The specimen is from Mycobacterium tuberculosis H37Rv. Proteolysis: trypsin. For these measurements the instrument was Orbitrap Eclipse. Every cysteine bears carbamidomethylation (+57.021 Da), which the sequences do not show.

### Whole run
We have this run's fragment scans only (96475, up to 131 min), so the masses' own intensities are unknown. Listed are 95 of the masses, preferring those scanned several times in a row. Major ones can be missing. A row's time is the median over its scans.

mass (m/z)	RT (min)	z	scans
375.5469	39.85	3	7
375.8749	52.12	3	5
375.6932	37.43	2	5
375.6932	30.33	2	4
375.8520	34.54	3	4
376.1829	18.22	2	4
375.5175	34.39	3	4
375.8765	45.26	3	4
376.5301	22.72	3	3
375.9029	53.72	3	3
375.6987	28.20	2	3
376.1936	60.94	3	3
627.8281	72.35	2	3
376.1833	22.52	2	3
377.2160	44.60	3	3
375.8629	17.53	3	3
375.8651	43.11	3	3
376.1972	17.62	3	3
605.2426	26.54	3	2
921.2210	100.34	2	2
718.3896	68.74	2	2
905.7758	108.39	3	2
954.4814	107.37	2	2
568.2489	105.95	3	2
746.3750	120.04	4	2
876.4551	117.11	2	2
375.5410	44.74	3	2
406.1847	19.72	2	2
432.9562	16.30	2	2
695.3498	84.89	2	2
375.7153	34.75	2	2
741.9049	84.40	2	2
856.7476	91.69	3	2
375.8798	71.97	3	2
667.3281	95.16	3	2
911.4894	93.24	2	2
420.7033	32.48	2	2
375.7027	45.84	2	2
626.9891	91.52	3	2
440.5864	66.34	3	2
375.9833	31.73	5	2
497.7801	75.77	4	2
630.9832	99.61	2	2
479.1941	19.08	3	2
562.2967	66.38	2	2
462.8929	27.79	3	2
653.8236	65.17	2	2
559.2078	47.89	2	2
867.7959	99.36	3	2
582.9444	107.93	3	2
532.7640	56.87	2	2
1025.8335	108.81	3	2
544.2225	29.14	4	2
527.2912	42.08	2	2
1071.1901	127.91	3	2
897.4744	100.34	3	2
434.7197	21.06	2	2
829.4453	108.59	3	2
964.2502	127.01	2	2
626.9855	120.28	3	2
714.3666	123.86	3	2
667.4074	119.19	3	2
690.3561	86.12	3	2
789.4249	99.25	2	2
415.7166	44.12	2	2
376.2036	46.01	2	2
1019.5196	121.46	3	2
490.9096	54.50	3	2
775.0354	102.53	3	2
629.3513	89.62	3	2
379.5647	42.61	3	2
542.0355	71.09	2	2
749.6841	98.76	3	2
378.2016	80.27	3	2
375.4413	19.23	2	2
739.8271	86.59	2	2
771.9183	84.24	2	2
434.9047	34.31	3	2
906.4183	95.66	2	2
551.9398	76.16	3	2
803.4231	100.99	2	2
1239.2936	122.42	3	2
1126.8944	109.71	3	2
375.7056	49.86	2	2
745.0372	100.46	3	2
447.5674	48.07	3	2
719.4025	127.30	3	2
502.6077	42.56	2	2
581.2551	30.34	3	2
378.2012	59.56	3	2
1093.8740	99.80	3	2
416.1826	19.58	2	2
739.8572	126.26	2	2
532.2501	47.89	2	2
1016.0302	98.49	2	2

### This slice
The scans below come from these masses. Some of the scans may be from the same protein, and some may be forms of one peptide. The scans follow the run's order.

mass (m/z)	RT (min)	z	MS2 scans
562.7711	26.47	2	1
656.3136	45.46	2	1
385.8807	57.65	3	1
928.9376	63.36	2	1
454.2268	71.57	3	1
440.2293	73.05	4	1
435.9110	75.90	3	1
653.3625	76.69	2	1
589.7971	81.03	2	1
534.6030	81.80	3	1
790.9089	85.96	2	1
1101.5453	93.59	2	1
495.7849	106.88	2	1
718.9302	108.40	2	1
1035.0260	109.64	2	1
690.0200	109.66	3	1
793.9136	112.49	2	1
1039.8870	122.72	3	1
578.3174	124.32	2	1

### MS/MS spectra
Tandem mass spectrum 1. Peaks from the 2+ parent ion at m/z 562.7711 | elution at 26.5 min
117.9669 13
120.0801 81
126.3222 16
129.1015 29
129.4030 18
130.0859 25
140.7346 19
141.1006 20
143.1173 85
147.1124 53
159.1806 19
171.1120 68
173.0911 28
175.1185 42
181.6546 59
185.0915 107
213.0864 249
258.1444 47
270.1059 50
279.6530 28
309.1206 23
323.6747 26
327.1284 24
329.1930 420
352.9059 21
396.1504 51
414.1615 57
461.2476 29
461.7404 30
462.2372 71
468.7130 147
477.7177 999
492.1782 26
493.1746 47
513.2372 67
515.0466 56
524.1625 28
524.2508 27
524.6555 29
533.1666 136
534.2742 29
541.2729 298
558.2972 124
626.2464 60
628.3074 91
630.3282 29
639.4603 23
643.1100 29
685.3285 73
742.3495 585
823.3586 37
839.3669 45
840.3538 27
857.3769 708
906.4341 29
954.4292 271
Top hit: VAPDGGSPDGPR (confidence 99%)
Protein: Uncharacterized protein Rv2305 (Rv2305, P9WLD1)
Identified fragments:
m/z 143.1173: a2
m/z 171.1120: b2
m/z 175.1185: y1
m/z 185.0915: internal-SP
m/z 213.0864: internal-PD
m/z 327.1284: internal-PDGG
m/z 329.1930: y3
m/z 414.1615: internal-PDGGS
m/z 468.7130: y10-H2O^2+
m/z 477.7177: y10^2+
m/z 513.2372: y11^2+
m/z 524.2508: y5-NH3
m/z 541.2729: y5
m/z 628.3074: y6
m/z 685.3285: y7
m/z 742.3495: y8
m/z 839.3669: y9-H2O
m/z 840.3538: y9-NH3
m/z 857.3769: y9
m/z 954.4292: y10

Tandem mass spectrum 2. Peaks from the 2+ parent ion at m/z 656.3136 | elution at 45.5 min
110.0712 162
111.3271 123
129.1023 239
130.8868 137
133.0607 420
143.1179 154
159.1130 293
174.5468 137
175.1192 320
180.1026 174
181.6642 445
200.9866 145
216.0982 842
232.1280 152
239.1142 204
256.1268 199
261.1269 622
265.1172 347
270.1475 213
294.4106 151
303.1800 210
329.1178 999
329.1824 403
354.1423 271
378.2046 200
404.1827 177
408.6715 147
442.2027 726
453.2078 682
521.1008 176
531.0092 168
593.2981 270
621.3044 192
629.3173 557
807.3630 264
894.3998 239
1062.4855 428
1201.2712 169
Top hit: THDVPAADSVSVN (confidence 99%)
Protein: Uncharacterized protein Rv2305 (Rv2305, P9WLD1)
Identified fragments:
m/z 110.0712: imm(H)
m/z 133.0607: y1
m/z 232.1280: y2
m/z 239.1142: b2
m/z 354.1423: b3
m/z 404.1827: b8^2+
m/z 453.2078: b4
m/z 621.3044: b6
m/z 807.3630: b8
m/z 894.3998: b9
m/z 1062.4855: b11-H2O

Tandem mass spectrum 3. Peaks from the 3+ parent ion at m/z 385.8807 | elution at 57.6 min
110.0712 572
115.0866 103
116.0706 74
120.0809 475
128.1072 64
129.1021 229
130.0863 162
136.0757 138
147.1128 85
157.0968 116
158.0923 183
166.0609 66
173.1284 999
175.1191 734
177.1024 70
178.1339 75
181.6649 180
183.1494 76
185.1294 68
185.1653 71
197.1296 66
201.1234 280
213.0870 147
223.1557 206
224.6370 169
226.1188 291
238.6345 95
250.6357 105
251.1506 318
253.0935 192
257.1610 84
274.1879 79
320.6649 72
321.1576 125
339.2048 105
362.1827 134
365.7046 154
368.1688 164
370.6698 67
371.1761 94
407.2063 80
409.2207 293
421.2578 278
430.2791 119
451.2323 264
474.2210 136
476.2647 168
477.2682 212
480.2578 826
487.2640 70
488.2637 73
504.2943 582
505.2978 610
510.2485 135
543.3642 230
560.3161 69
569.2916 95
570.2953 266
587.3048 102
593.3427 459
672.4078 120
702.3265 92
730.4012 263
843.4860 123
Top hit: SPQLHLAAYR (confidence 99%)
Protein: Probable shikimate 5-dehydrogenase AroE (5-dehydroshikimate reductase) (aroE, I6Y120)
Identified fragments:
m/z 110.0712: imm(H)
m/z 136.0757: imm(Y)
m/z 157.0968: a2
m/z 158.0923: y1-NH3
m/z 175.1191: y1
m/z 321.1576: y2-NH3
m/z 339.2048: internal-PQL
m/z 365.7046: y6^2+
m/z 409.2207: y3
m/z 476.2647: internal-PQLH
m/z 480.2578: y4
m/z 593.3427: y5
m/z 730.4012: y6
m/z 843.4860: y7

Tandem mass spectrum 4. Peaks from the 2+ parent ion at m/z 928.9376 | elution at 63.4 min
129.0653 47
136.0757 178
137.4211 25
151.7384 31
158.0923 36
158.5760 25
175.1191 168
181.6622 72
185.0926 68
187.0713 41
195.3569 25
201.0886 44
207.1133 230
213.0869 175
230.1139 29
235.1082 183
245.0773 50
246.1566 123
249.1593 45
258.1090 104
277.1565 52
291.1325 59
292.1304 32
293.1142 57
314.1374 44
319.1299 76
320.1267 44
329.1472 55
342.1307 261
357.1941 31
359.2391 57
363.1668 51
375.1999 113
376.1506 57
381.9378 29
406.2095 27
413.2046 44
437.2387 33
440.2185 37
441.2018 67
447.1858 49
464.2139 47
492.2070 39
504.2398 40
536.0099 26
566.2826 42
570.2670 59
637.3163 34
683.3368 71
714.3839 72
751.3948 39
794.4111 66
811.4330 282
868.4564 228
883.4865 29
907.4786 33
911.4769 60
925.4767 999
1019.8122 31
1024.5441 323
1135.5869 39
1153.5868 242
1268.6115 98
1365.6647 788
Top hit: AYAGEPDEVGGPPIEEAR (confidence 99%)
Protein: Uncharacterized protein Rv2305 (Rv2305, P9WLD1)
Identified fragments:
m/z 129.0653: internal-AG
m/z 136.0757: imm(Y)
m/z 158.0923: y1-NH3
m/z 175.1191: y1
m/z 185.0926: internal-PD-CO
m/z 187.0713: internal-GE
m/z 201.0886: internal-EA
m/z 207.1133: a2
m/z 213.0869: internal-PD
m/z 235.1082: b2
m/z 245.0773: internal-DE
m/z 246.1566: y2
m/z 258.1090: internal-AGE
m/z 292.1304: internal-YAG
m/z 342.1307: internal-EPD
m/z 363.1668: b4
m/z 375.1999: y3
m/z 437.2387: internal-PPIE
m/z 441.2018: internal-PDEV
m/z 464.2139: a5
m/z 492.2070: b5
m/z 504.2398: y4
m/z 566.2826: internal-PPIEE
m/z 637.3163: internal-PPIEEA
m/z 683.3368: y13^2+
m/z 714.3839: y6
m/z 794.4111: y7-NH3
m/z 811.4330: y7
m/z 868.4564: y8
m/z 925.4767: y9
m/z 1024.5441: y10
m/z 1153.5868: y11
m/z 1268.6115: y12
m/z 1365.6647: y13

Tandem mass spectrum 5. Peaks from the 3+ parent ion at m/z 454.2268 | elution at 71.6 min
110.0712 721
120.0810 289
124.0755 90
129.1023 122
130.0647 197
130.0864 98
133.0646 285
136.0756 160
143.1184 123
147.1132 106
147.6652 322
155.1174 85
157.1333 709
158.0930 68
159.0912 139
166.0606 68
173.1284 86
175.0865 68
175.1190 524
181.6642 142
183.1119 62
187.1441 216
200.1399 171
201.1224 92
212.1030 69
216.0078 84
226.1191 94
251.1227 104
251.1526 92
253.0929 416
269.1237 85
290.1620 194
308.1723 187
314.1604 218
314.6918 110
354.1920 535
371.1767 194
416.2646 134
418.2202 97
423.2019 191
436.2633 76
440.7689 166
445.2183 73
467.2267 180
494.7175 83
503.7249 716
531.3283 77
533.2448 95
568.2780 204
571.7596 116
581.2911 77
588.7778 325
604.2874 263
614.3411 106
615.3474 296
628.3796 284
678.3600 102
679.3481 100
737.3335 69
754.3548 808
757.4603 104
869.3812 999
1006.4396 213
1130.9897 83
Top hit: ALGLHDWTYER (confidence 99%)
Protein: Probable shikimate 5-dehydrogenase AroE (5-dehydroshikimate reductase) (aroE, I6Y120)
Identified fragments:
m/z 110.0712: imm(H)
m/z 136.0756: imm(Y)
m/z 157.1333: a2
m/z 158.0930: y1-NH3
m/z 159.0912: imm(W)
m/z 175.1190: y1
m/z 251.1526: internal-LH
m/z 253.0929: internal-HD
m/z 308.1723: internal-GLH
m/z 423.2019: internal-GLHD
m/z 467.2267: y3
m/z 494.7175: y7-H2O^2+
m/z 503.7249: y7^2+
m/z 568.2780: y4
m/z 588.7778: y9^2+
m/z 737.3335: y5-NH3
m/z 754.3548: y5
m/z 869.3812: y6
m/z 1006.4396: y7

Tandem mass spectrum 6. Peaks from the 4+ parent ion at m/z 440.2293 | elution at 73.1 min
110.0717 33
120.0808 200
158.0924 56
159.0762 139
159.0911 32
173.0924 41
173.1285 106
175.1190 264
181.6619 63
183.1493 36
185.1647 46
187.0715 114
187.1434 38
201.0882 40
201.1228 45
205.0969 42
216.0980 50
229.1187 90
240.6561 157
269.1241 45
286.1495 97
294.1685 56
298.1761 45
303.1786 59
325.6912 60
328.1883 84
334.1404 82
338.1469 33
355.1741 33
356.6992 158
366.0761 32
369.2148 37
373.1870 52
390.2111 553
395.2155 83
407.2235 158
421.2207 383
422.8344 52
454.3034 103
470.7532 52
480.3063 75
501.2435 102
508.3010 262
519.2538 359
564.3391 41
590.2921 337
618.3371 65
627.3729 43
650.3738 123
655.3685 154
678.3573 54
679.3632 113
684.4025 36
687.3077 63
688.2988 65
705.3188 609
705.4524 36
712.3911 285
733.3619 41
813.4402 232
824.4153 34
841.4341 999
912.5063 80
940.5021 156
Top hit: RHTIFGEVIDAESQR (confidence 99%)
Protein: Peptidyl-prolyl cis-trans isomerase A (ppiA, P9WHW3)
Identified fragments:
m/z 110.0717: imm(H)
m/z 120.0808: imm(F)
m/z 158.0924: y1-NH3
m/z 159.0762: internal-GE-CO
m/z 173.0924: internal-AE-CO
m/z 175.1190: y1
m/z 187.0715: internal-GE
m/z 201.0882: internal-AE
m/z 201.1228: internal-EV-CO
m/z 205.0969: internal-FG
m/z 216.0980: internal-SQ
m/z 229.1187: internal-EV
m/z 286.1495: y2-NH3
m/z 294.1685: b2
m/z 303.1786: y2
m/z 328.1883: b5^2+
m/z 334.1404: internal-FGE
m/z 356.6992: b6^2+
m/z 373.1870: y3-NH3
m/z 390.2111: y3
m/z 395.2155: b3
m/z 421.2207: b7^2+
m/z 470.7532: b8^2+
m/z 480.3063: a4
m/z 501.2435: y4-H2O
m/z 508.3010: b4
m/z 519.2538: y4
m/z 590.2921: y5
m/z 627.3729: a5
m/z 655.3685: b5
m/z 687.3077: y6-H2O
m/z 688.2988: y6-NH3
m/z 705.3188: y6
m/z 712.3911: b6
m/z 813.4402: a7
m/z 824.4153: b7-NH3
m/z 841.4341: b7
m/z 912.5063: a8
m/z 940.5021: b8

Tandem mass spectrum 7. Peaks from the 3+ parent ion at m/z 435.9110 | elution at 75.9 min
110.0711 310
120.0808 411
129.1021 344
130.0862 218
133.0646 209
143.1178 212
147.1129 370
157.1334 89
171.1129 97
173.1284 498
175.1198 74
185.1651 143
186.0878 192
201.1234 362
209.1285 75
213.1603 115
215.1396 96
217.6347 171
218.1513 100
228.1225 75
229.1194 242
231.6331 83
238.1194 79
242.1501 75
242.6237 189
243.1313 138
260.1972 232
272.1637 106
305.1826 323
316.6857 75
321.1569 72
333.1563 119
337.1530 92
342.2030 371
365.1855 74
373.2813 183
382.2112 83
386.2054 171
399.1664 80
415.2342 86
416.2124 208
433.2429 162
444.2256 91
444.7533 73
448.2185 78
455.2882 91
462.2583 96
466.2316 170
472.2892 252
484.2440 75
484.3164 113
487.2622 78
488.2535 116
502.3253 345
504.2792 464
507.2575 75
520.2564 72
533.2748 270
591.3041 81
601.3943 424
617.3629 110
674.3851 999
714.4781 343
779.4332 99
Top hit: TVANFVGLAQGTK (confidence 99%)
Protein: Peptidyl-prolyl cis-trans isomerase A (ppiA, P9WHW3)
Identified fragments:
m/z 120.0808: imm(F)
m/z 129.1021: y1-H2O
m/z 130.0862: y1-NH3
m/z 147.1129: y1
m/z 173.1284: a2
m/z 201.1234: b2
m/z 242.1501: internal-GLA
m/z 272.1637: b3
m/z 305.1826: y3
m/z 333.1563: internal-ANF
m/z 386.2054: b4
m/z 415.2342: y4-H2O
m/z 416.2124: y4-NH3
m/z 433.2429: y4
m/z 504.2792: y5
m/z 533.2748: b5
m/z 617.3629: y6
m/z 674.3851: y7

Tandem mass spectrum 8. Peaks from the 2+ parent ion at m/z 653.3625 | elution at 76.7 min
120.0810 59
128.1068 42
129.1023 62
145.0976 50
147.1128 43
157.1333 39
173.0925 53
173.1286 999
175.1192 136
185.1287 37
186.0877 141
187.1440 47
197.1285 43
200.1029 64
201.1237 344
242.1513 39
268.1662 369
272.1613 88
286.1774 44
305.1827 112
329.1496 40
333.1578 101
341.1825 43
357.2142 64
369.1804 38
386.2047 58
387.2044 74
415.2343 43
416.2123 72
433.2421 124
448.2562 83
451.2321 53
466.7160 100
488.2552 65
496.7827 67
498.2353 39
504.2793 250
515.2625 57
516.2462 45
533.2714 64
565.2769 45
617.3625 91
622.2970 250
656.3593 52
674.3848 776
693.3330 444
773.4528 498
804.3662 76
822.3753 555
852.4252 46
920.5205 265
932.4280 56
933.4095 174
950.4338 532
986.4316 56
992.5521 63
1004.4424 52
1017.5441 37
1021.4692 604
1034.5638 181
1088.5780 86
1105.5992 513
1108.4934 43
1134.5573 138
Same neutral mass as scan 7, at another charge. The peaks in common include that scan's b4, b5, y1, y3, y4, y5, y6 and y7.
Top hit: TVANFVGLAQGTK (confidence 99%)
Protein: Peptidyl-prolyl cis-trans isomerase A (ppiA, P9WHW3)
Identified fragments:
m/z 120.0810: imm(F)
m/z 129.1023: y1-H2O
m/z 147.1128: y1
m/z 157.1333: internal-LA-CO
m/z 173.1286: a2
m/z 185.1287: internal-LA
m/z 186.0877: internal-AN
m/z 200.1029: internal-AQ
m/z 201.1237: b2
m/z 242.1513: internal-GLA
m/z 272.1613: b3
m/z 305.1827: y3
m/z 333.1578: internal-ANF
m/z 369.1804: b4-NH3
m/z 386.2047: b4
m/z 415.2343: y4-H2O
m/z 416.2123: y4-NH3
m/z 433.2421: y4
m/z 504.2793: y5
m/z 515.2625: b5-H2O
m/z 516.2462: b5-NH3
m/z 533.2714: b5
m/z 617.3625: y6
m/z 674.3848: y7
m/z 773.4528: y8
m/z 920.5205: y9
m/z 1017.5441: y10-NH3
m/z 1034.5638: y10
m/z 1088.5780: y11-NH3
m/z 1105.5992: y11

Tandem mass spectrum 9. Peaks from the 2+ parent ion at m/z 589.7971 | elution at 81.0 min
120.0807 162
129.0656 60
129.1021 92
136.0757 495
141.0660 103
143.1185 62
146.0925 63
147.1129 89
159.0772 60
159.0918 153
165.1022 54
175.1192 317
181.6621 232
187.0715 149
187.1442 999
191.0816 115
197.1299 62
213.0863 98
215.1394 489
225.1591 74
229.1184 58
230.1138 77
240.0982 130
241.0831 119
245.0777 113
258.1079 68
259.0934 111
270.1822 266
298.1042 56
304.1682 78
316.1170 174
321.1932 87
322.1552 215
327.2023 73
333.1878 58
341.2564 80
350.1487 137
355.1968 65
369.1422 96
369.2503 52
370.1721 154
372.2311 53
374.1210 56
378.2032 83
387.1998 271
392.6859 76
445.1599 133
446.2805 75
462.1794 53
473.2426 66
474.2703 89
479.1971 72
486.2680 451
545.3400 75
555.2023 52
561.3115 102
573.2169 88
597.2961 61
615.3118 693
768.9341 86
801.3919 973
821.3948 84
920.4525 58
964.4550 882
Top hit: TLYWEVPDR (confidence 99%)
Protein: Uncharacterized protein Rv2305 (Rv2305, P9WLD1)
Identified fragments:
m/z 136.0757: imm(Y)
m/z 159.0918: imm(W)
m/z 175.1192: y1
m/z 187.1442: a2
m/z 197.1299: b2-H2O
m/z 213.0863: internal-PD
m/z 215.1394: b2
m/z 229.1184: internal-EV
m/z 322.1552: internal-YW-CO
m/z 350.1487: internal-YW
m/z 370.1721: y3-NH3
m/z 378.2032: b3
m/z 387.1998: y3
m/z 392.6859: y6-NH3^2+
m/z 479.1971: internal-YWE
m/z 486.2680: y4
m/z 597.2961: y5-H2O
m/z 615.3118: y5
m/z 801.3919: y6
m/z 964.4550: y7

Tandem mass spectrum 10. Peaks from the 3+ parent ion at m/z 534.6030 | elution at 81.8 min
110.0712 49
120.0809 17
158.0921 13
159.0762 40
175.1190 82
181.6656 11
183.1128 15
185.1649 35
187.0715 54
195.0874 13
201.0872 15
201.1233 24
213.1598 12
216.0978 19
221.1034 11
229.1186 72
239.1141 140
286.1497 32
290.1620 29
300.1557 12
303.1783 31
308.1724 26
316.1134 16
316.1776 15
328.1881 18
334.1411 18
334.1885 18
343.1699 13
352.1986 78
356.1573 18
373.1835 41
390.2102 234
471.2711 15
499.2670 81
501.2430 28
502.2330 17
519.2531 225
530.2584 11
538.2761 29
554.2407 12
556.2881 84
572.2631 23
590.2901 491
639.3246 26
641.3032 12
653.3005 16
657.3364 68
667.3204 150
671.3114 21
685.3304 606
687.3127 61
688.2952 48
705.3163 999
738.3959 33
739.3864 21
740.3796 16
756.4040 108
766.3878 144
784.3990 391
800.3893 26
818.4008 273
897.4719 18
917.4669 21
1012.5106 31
Relative to scan 6, this peptide measures about 156.10 Da lighter. The peaks in common include scan 6's y1, y2, y3, y4, y5 and y6. Shifted by that mass: that scan's b3 to 239.1141 (b2 here), b4 to 352.1986 (b3 here), b5 to 499.2670 (b4 here), b6 to 556.2881 (b5 here), b7 to 685.3304 (b6 here).
Top hit: HTIFGEVIDAESQR (confidence 99%)
Protein: Peptidyl-prolyl cis-trans isomerase A (ppiA, P9WHW3)
Identified fragments:
m/z 110.0712: imm(H)
m/z 120.0809: imm(F)
m/z 158.0921: y1-NH3
m/z 159.0762: internal-GE-CO
m/z 175.1190: y1
m/z 185.1649: internal-VI-CO
m/z 187.0715: internal-GE
m/z 201.0872: internal-AE
m/z 201.1233: internal-EV-CO
m/z 213.1598: internal-VI
m/z 216.0978: internal-SQ
m/z 221.1034: b2-H2O
m/z 229.1186: internal-EV
m/z 239.1141: b2
m/z 286.1497: y2-NH3
m/z 300.1557: internal-IDA
m/z 303.1783: y2
m/z 316.1134: internal-DAE
m/z 328.1881: internal-VID
m/z 334.1411: internal-FGE
m/z 334.1885: b3-H2O
m/z 343.1699: b6^2+
m/z 352.1986: b3
m/z 373.1835: y3-NH3
m/z 390.2102: y3
m/z 471.2711: a4
m/z 499.2670: b4
m/z 501.2430: y4-H2O
m/z 519.2531: y4
m/z 538.2761: b5-H2O
m/z 556.2881: b5
m/z 590.2901: y5
m/z 641.3032: b12-H2O^2+
m/z 657.3364: a6
m/z 667.3204: b6-H2O
m/z 685.3304: b6
m/z 687.3127: y6-H2O
m/z 688.2952: y6-NH3
m/z 705.3163: y6
m/z 756.4040: a7
m/z 766.3878: b7-H2O
m/z 784.3990: b7
m/z 800.3893: y7-H2O
m/z 818.4008: y7
m/z 917.4669: y8
m/z 1012.5106: b9

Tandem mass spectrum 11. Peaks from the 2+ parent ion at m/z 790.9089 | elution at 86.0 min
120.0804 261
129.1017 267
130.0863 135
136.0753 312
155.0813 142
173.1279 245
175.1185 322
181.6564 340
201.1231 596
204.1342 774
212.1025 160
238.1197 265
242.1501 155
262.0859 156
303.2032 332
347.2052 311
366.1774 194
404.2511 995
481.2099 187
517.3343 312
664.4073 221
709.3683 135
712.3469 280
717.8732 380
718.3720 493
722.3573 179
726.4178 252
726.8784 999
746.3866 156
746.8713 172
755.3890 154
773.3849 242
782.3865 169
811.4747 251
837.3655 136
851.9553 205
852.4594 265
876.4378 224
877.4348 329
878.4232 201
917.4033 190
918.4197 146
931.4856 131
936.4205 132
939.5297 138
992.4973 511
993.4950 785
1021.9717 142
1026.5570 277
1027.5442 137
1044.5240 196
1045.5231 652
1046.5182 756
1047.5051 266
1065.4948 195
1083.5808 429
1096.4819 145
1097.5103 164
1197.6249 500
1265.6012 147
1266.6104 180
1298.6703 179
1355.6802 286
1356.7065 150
Top hit: AGPGTNGSQFFITVGK (confidence 99%)
Protein: Peptidyl-prolyl cis-trans isomerase A (ppiA, P9WHW3)
Identified fragments:
m/z 120.0804: imm(F)
m/z 129.1017: y1-H2O
m/z 130.0863: y1-NH3
m/z 155.0813: internal-GP
m/z 173.1279: internal-TV-CO
m/z 201.1231: internal-TV
m/z 204.1342: y2
m/z 212.1025: internal-GPG
m/z 303.2032: y3
m/z 366.1774: b5-H2O
m/z 404.2511: y4
m/z 481.2099: b6-NH3
m/z 517.3343: y5
m/z 664.4073: y6
m/z 717.8732: y14-H2O^2+
m/z 718.3720: y14-NH3^2+
m/z 726.8784: y14^2+
m/z 746.3866: y15-H2O^2+
m/z 746.8713: y15-NH3^2+
m/z 755.3890: y15^2+
m/z 782.3865: p-NH3^2+
m/z 811.4747: y7
m/z 917.4033: b10
m/z 939.5297: y8
m/z 1026.5570: y9
m/z 1083.5808: y10
m/z 1197.6249: y11
m/z 1298.6703: y12
m/z 1355.6802: y13

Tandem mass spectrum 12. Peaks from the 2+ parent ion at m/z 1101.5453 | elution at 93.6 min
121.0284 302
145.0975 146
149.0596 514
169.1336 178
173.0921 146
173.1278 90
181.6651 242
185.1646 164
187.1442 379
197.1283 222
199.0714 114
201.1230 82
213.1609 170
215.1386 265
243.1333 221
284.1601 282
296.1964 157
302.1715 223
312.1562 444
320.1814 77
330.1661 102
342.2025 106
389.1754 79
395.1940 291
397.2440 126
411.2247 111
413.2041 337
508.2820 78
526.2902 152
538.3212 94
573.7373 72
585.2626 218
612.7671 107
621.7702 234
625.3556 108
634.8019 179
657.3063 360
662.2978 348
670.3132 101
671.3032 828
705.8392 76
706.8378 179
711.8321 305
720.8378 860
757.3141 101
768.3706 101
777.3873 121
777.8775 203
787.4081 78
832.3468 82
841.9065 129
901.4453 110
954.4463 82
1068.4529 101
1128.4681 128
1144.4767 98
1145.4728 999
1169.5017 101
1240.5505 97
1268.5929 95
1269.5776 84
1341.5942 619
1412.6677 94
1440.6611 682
Top hit: TATDGN[Deamidated]DRPTDPVVIESITIS (confidence 85%)
Protein: Peptidyl-prolyl cis-trans isomerase A (ppiA, P9WHW3)
Identified fragments:
m/z 145.0975: a2
m/z 169.1336: internal-PV-CO
m/z 173.0921: b2
m/z 185.1646: internal-VI-CO
m/z 187.1442: internal-IT-CO
m/z 197.1283: internal-PV
m/z 201.1230: y2-H2O
m/z 213.1609: internal-VI
m/z 215.1386: internal-IT
m/z 243.1333: internal-IE
m/z 296.1964: internal-PVV
m/z 302.1715: y3-H2O
m/z 312.1562: internal-DPV
m/z 320.1814: y3
m/z 330.1661: internal-IES
m/z 342.2025: internal-VIE
m/z 411.2247: internal-DPVV
m/z 413.2041: internal-TDPV
m/z 612.7671: b12-H2O^2+
m/z 621.7702: b12^2+
m/z 625.3556: internal-PVVIES
m/z 662.2978: b13-H2O^2+
m/z 671.3032: b13^2+
m/z 711.8321: b14-H2O^2+
m/z 720.8378: b14^2+
m/z 768.3706: b15-H2O^2+
m/z 777.3873: b15^2+
m/z 832.3468: b8
m/z 841.9065: b16^2+
m/z 1145.4728: b11
m/z 1341.5942: b13
m/z 1412.6677: a14
m/z 1440.6611: b14

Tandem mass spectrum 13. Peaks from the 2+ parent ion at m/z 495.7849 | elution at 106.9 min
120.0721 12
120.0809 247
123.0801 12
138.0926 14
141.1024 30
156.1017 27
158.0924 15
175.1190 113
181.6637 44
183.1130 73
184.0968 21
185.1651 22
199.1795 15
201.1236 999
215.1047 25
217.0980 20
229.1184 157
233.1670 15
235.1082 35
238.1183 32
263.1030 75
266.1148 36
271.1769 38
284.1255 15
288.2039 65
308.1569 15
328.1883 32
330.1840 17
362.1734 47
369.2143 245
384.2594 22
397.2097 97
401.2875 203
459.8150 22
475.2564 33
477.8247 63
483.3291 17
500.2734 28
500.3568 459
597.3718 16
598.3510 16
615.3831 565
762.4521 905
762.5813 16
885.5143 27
Top hit: DLFDVLIR (confidence 99%)
Protein: Uncharacterized protein Rv2305 (Rv2305, P9WLD1)
Identified fragments:
m/z 120.0809: imm(F)
m/z 158.0924: y1-NH3
m/z 175.1190: y1
m/z 201.1236: a2
m/z 215.1047: internal-DV
m/z 229.1184: b2
m/z 235.1082: internal-FD-CO
m/z 263.1030: internal-FD
m/z 271.1769: y2-NH3
m/z 288.2039: y2
m/z 328.1883: internal-DVL
m/z 362.1734: internal-FDV
m/z 384.2594: y3-NH3
m/z 401.2875: y3
m/z 475.2564: internal-LFDV
m/z 483.3291: y4-NH3
m/z 500.3568: y4
m/z 597.3718: y5-H2O
m/z 598.3510: y5-NH3
m/z 615.3831: y5
m/z 762.4521: y6

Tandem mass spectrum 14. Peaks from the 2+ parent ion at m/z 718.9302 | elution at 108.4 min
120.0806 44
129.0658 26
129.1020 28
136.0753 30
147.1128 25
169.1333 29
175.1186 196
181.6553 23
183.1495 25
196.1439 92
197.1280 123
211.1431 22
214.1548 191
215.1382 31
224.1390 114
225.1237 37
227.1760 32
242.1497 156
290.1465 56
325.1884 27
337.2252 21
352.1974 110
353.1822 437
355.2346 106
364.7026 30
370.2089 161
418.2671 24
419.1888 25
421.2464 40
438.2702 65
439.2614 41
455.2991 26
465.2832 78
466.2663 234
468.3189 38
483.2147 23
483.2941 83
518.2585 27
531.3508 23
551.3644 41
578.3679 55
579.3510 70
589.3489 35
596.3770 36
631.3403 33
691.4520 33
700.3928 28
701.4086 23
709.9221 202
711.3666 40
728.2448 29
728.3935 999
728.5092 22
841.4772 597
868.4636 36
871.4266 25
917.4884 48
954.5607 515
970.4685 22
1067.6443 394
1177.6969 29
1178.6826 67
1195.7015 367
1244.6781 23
Top hit: QLQLLLPLVEDR (confidence 99%)
Protein: Uncharacterized protein Rv2305 (Rv2305, P9WLD1)
Identified fragments:
m/z 175.1186: y1
m/z 183.1495: internal-LP-CO
m/z 211.1431: internal-LP
m/z 214.1548: a2
m/z 224.1390: b2-H2O
m/z 225.1237: b2-NH3
m/z 227.1760: internal-LL
m/z 242.1497: b2
m/z 290.1465: y2
m/z 352.1974: b3-H2O
m/z 353.1822: b3-NH3
m/z 355.2346: internal-LQL
m/z 364.7026: y6^2+
m/z 370.2089: b3
m/z 419.1888: y3
m/z 421.2464: y7^2+
m/z 455.2991: a4
m/z 465.2832: b4-H2O
m/z 466.2663: b4-NH3
m/z 468.3189: internal-LQLL
m/z 483.2941: b4
m/z 518.2585: y4
m/z 578.3679: b5-H2O
m/z 579.3510: b5-NH3
m/z 589.3489: y10-H2O^2+
m/z 596.3770: b5
m/z 631.3403: y5
m/z 691.4520: b6-H2O
m/z 709.9221: p-H2O^2+
m/z 711.3666: y6-NH3
m/z 728.3935: y6
m/z 841.4772: y7
m/z 954.5607: y8
m/z 1067.6443: y9
m/z 1177.6969: y10-H2O
m/z 1178.6826: y10-NH3
m/z 1195.7015: y10

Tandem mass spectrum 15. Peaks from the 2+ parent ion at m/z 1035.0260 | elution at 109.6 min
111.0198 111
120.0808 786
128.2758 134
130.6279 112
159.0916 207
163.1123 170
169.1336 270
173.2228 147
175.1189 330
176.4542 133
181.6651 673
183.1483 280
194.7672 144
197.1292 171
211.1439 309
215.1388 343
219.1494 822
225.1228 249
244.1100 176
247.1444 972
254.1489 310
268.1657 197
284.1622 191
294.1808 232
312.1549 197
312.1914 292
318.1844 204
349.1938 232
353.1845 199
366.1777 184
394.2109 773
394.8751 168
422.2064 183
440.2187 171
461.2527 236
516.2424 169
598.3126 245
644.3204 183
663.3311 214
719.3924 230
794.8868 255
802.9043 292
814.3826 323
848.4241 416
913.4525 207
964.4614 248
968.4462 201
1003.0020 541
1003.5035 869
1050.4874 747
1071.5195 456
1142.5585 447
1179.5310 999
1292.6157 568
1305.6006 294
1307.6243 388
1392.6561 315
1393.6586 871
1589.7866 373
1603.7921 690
Top hit: FVFAPLTIESDEMATAVAR picked at isotope +1 (confidence 99%)
Protein: Uncharacterized protein Rv2305 (Rv2305, P9WLD1)
Identified fragments:
m/z 120.0808: imm(F)
m/z 175.1189: y1
m/z 219.1494: a2
m/z 247.1444: b2
m/z 294.1808: internal-PLT-H2O
m/z 312.1914: internal-PLT
m/z 394.2109: b3
m/z 719.3924: y7
m/z 848.4241: y8
m/z 1050.4874: y10
m/z 1179.5310: y11
m/z 1292.6157: y12
m/z 1393.6586: y13
m/z 1603.7921: y15

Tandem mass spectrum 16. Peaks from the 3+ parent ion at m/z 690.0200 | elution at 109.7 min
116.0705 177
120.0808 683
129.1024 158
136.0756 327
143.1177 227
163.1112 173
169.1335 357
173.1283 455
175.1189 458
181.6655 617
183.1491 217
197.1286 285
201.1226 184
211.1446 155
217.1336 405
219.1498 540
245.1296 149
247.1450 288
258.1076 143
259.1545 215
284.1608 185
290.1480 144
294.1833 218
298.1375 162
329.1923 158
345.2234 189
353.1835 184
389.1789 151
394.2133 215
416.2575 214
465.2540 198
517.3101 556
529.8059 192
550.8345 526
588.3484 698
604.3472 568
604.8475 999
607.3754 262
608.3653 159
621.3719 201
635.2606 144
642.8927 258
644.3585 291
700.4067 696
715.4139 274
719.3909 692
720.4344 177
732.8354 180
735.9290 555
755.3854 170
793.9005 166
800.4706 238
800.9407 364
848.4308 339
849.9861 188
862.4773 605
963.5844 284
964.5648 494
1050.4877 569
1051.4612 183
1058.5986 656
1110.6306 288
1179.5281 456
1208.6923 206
Top hit: FVFAPLTIESDEMATAVAR (confidence 99%)
Protein: Uncharacterized protein Rv2305 (Rv2305, P9WLD1)
Identified fragments:
m/z 120.0808: imm(F)
m/z 175.1189: y1
m/z 219.1498: a2
m/z 247.1450: b2
m/z 259.1545: y5^2+
m/z 345.2234: y3
m/z 394.2133: b3
m/z 416.2575: y4
m/z 465.2540: b4
m/z 517.3101: y5
m/z 588.3484: y6
m/z 719.3909: y7
m/z 793.9005: y15-NH3^2+
m/z 848.4308: y8
m/z 1050.4877: y10
m/z 1179.5281: y11

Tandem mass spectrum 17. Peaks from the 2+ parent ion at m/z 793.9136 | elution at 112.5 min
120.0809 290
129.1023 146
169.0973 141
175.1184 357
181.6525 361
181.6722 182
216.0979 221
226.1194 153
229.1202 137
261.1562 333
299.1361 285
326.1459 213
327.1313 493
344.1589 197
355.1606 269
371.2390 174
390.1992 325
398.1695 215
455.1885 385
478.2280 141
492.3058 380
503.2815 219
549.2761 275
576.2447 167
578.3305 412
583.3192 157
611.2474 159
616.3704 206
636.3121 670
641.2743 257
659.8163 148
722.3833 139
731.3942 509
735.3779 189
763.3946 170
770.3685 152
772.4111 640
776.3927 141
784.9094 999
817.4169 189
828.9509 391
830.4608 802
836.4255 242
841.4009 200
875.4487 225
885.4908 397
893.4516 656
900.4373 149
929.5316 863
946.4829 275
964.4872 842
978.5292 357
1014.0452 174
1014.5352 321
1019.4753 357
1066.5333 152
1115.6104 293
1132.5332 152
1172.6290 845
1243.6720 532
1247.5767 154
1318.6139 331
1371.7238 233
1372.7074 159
Top hit: QSGAAGWVVDLLEGGK (confidence 99%)
Protein: Uncharacterized protein Rv2305 (Rv2305, P9WLD1)
Identified fragments:
m/z 129.1023: y1-H2O
m/z 216.0979: b2
m/z 229.1202: internal-DL
m/z 261.1562: y3
m/z 326.1459: b4-H2O
m/z 327.1313: b4-NH3
m/z 344.1589: b4
m/z 390.1992: y4
m/z 398.1695: b5-NH3
m/z 455.1885: b6-NH3
m/z 503.2815: y5
m/z 616.3704: y6
m/z 641.2743: b7-NH3
m/z 731.3942: y7
m/z 784.9094: p-H2O^2+
m/z 830.4608: y8
m/z 929.5316: y9
m/z 1066.5333: b11-H2O
m/z 1115.6104: y10
m/z 1172.6290: y11
m/z 1243.6720: y12
m/z 1371.7238: y14

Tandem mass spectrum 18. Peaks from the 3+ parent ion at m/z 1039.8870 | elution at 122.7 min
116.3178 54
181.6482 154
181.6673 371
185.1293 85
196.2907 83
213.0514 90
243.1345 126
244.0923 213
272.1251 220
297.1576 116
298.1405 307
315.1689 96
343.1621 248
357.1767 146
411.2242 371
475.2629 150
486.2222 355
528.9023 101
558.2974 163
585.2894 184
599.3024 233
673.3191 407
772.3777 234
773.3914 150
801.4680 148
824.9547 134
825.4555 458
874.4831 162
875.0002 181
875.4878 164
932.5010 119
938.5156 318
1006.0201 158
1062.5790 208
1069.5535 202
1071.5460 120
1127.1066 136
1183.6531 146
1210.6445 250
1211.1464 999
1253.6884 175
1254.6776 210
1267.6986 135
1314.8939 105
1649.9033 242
Top hit: VDGAIELPAELFDVPANIALMHQVVTAQR (confidence 90%)
Protein: Large ribosomal subunit protein uL4 (rplD, P9WH85)
Identified fragments:
m/z 244.0923: internal-DGA
m/z 272.1251: b3
m/z 298.1405: internal-PAE
m/z 315.1689: a4
m/z 343.1621: b4
m/z 357.1767: internal-DGAI
m/z 411.2242: internal-ELPA
m/z 475.2629: y4
m/z 558.2974: internal-PAELF
m/z 585.2894: b6
m/z 673.3191: internal-PAELFD
m/z 801.4680: y7
m/z 824.9547: y15^2+
m/z 874.4831: y16^2+
m/z 938.5156: y8
m/z 1069.5535: y9
m/z 1210.6445: y22^2+
m/z 1253.6884: y11

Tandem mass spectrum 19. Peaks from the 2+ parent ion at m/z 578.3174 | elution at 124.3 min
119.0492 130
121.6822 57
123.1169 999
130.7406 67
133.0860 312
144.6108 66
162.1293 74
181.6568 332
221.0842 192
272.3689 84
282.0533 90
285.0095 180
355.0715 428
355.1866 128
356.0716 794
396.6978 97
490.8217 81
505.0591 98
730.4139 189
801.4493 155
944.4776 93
Top hit: SPQLHLAAYR (confidence 60%)
Protein: Probable shikimate 5-dehydrogenase AroE (5-dehydroshikimate reductase) (aroE, I6Y120), if the peptide is right
Identified fragments:
m/z 730.4139: y6

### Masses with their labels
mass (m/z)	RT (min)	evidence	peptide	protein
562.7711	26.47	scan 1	VAPDGGSPDGPR	Rv2305
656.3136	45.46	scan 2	THDVPAADSVSVN	Rv2305
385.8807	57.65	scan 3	SPQLHLAAYR	aroE
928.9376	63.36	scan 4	AYAGEPDEVGGPPIEEAR	Rv2305
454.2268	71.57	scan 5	ALGLHDWTYER	aroE
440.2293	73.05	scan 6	RHTIFGEVIDAESQR	ppiA
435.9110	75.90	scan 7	TVANFVGLAQGTK	ppiA
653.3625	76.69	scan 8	TVANFVGLAQGTK	ppiA
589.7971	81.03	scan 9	TLYWEVPDR	Rv2305
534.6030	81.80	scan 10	HTIFGEVIDAESQR	ppiA
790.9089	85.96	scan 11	AGPGTNGSQFFITVGK	ppiA
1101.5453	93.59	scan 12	TATDGN[Deamidated]DRPTDPVVIESITIS	ppiA
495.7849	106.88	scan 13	DLFDVLIR	Rv2305
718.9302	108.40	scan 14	QLQLLLPLVEDR	Rv2305
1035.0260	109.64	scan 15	FVFAPLTIESDEMATAVAR picked at isotope +1	Rv2305
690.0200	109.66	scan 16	FVFAPLTIESDEMATAVAR	Rv2305
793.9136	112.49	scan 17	QSGAAGWVVDLLEGGK	Rv2305
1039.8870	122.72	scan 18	VDGAIELPAELFDVPANIALMHQVVTAQR	rplD
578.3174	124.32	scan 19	SPQLHLAAYR (uncertain)	aroE, if the peptide is right

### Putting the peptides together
- Scans 1, 2, 4, 9, 13, 14, 15, 16 and 17: 8 peptides of Uncharacterized protein Rv2305 (Rv2305, P9WLD1). These scans cover residues 67-75, 145-162, 172-179, 196-226, 251-263, 313-328 and 337-348 of its 429 residues.
- Scans 3 and 5: 2 peptides of Probable shikimate 5-dehydrogenase AroE (5-dehydroshikimate reductase) (aroE, I6Y120). These scans cover residues 20-40 of its 269 residues. Scan 19 may belong here too.
- Scans 6, 7, 8, 10, 11 and 12: 5 peptides of Peptidyl-prolyl cis-trans isomerase A (ppiA, P9WHW3). These scans cover residues 38-50, 118-133, 140-154 and 162-182 of its 182 residues.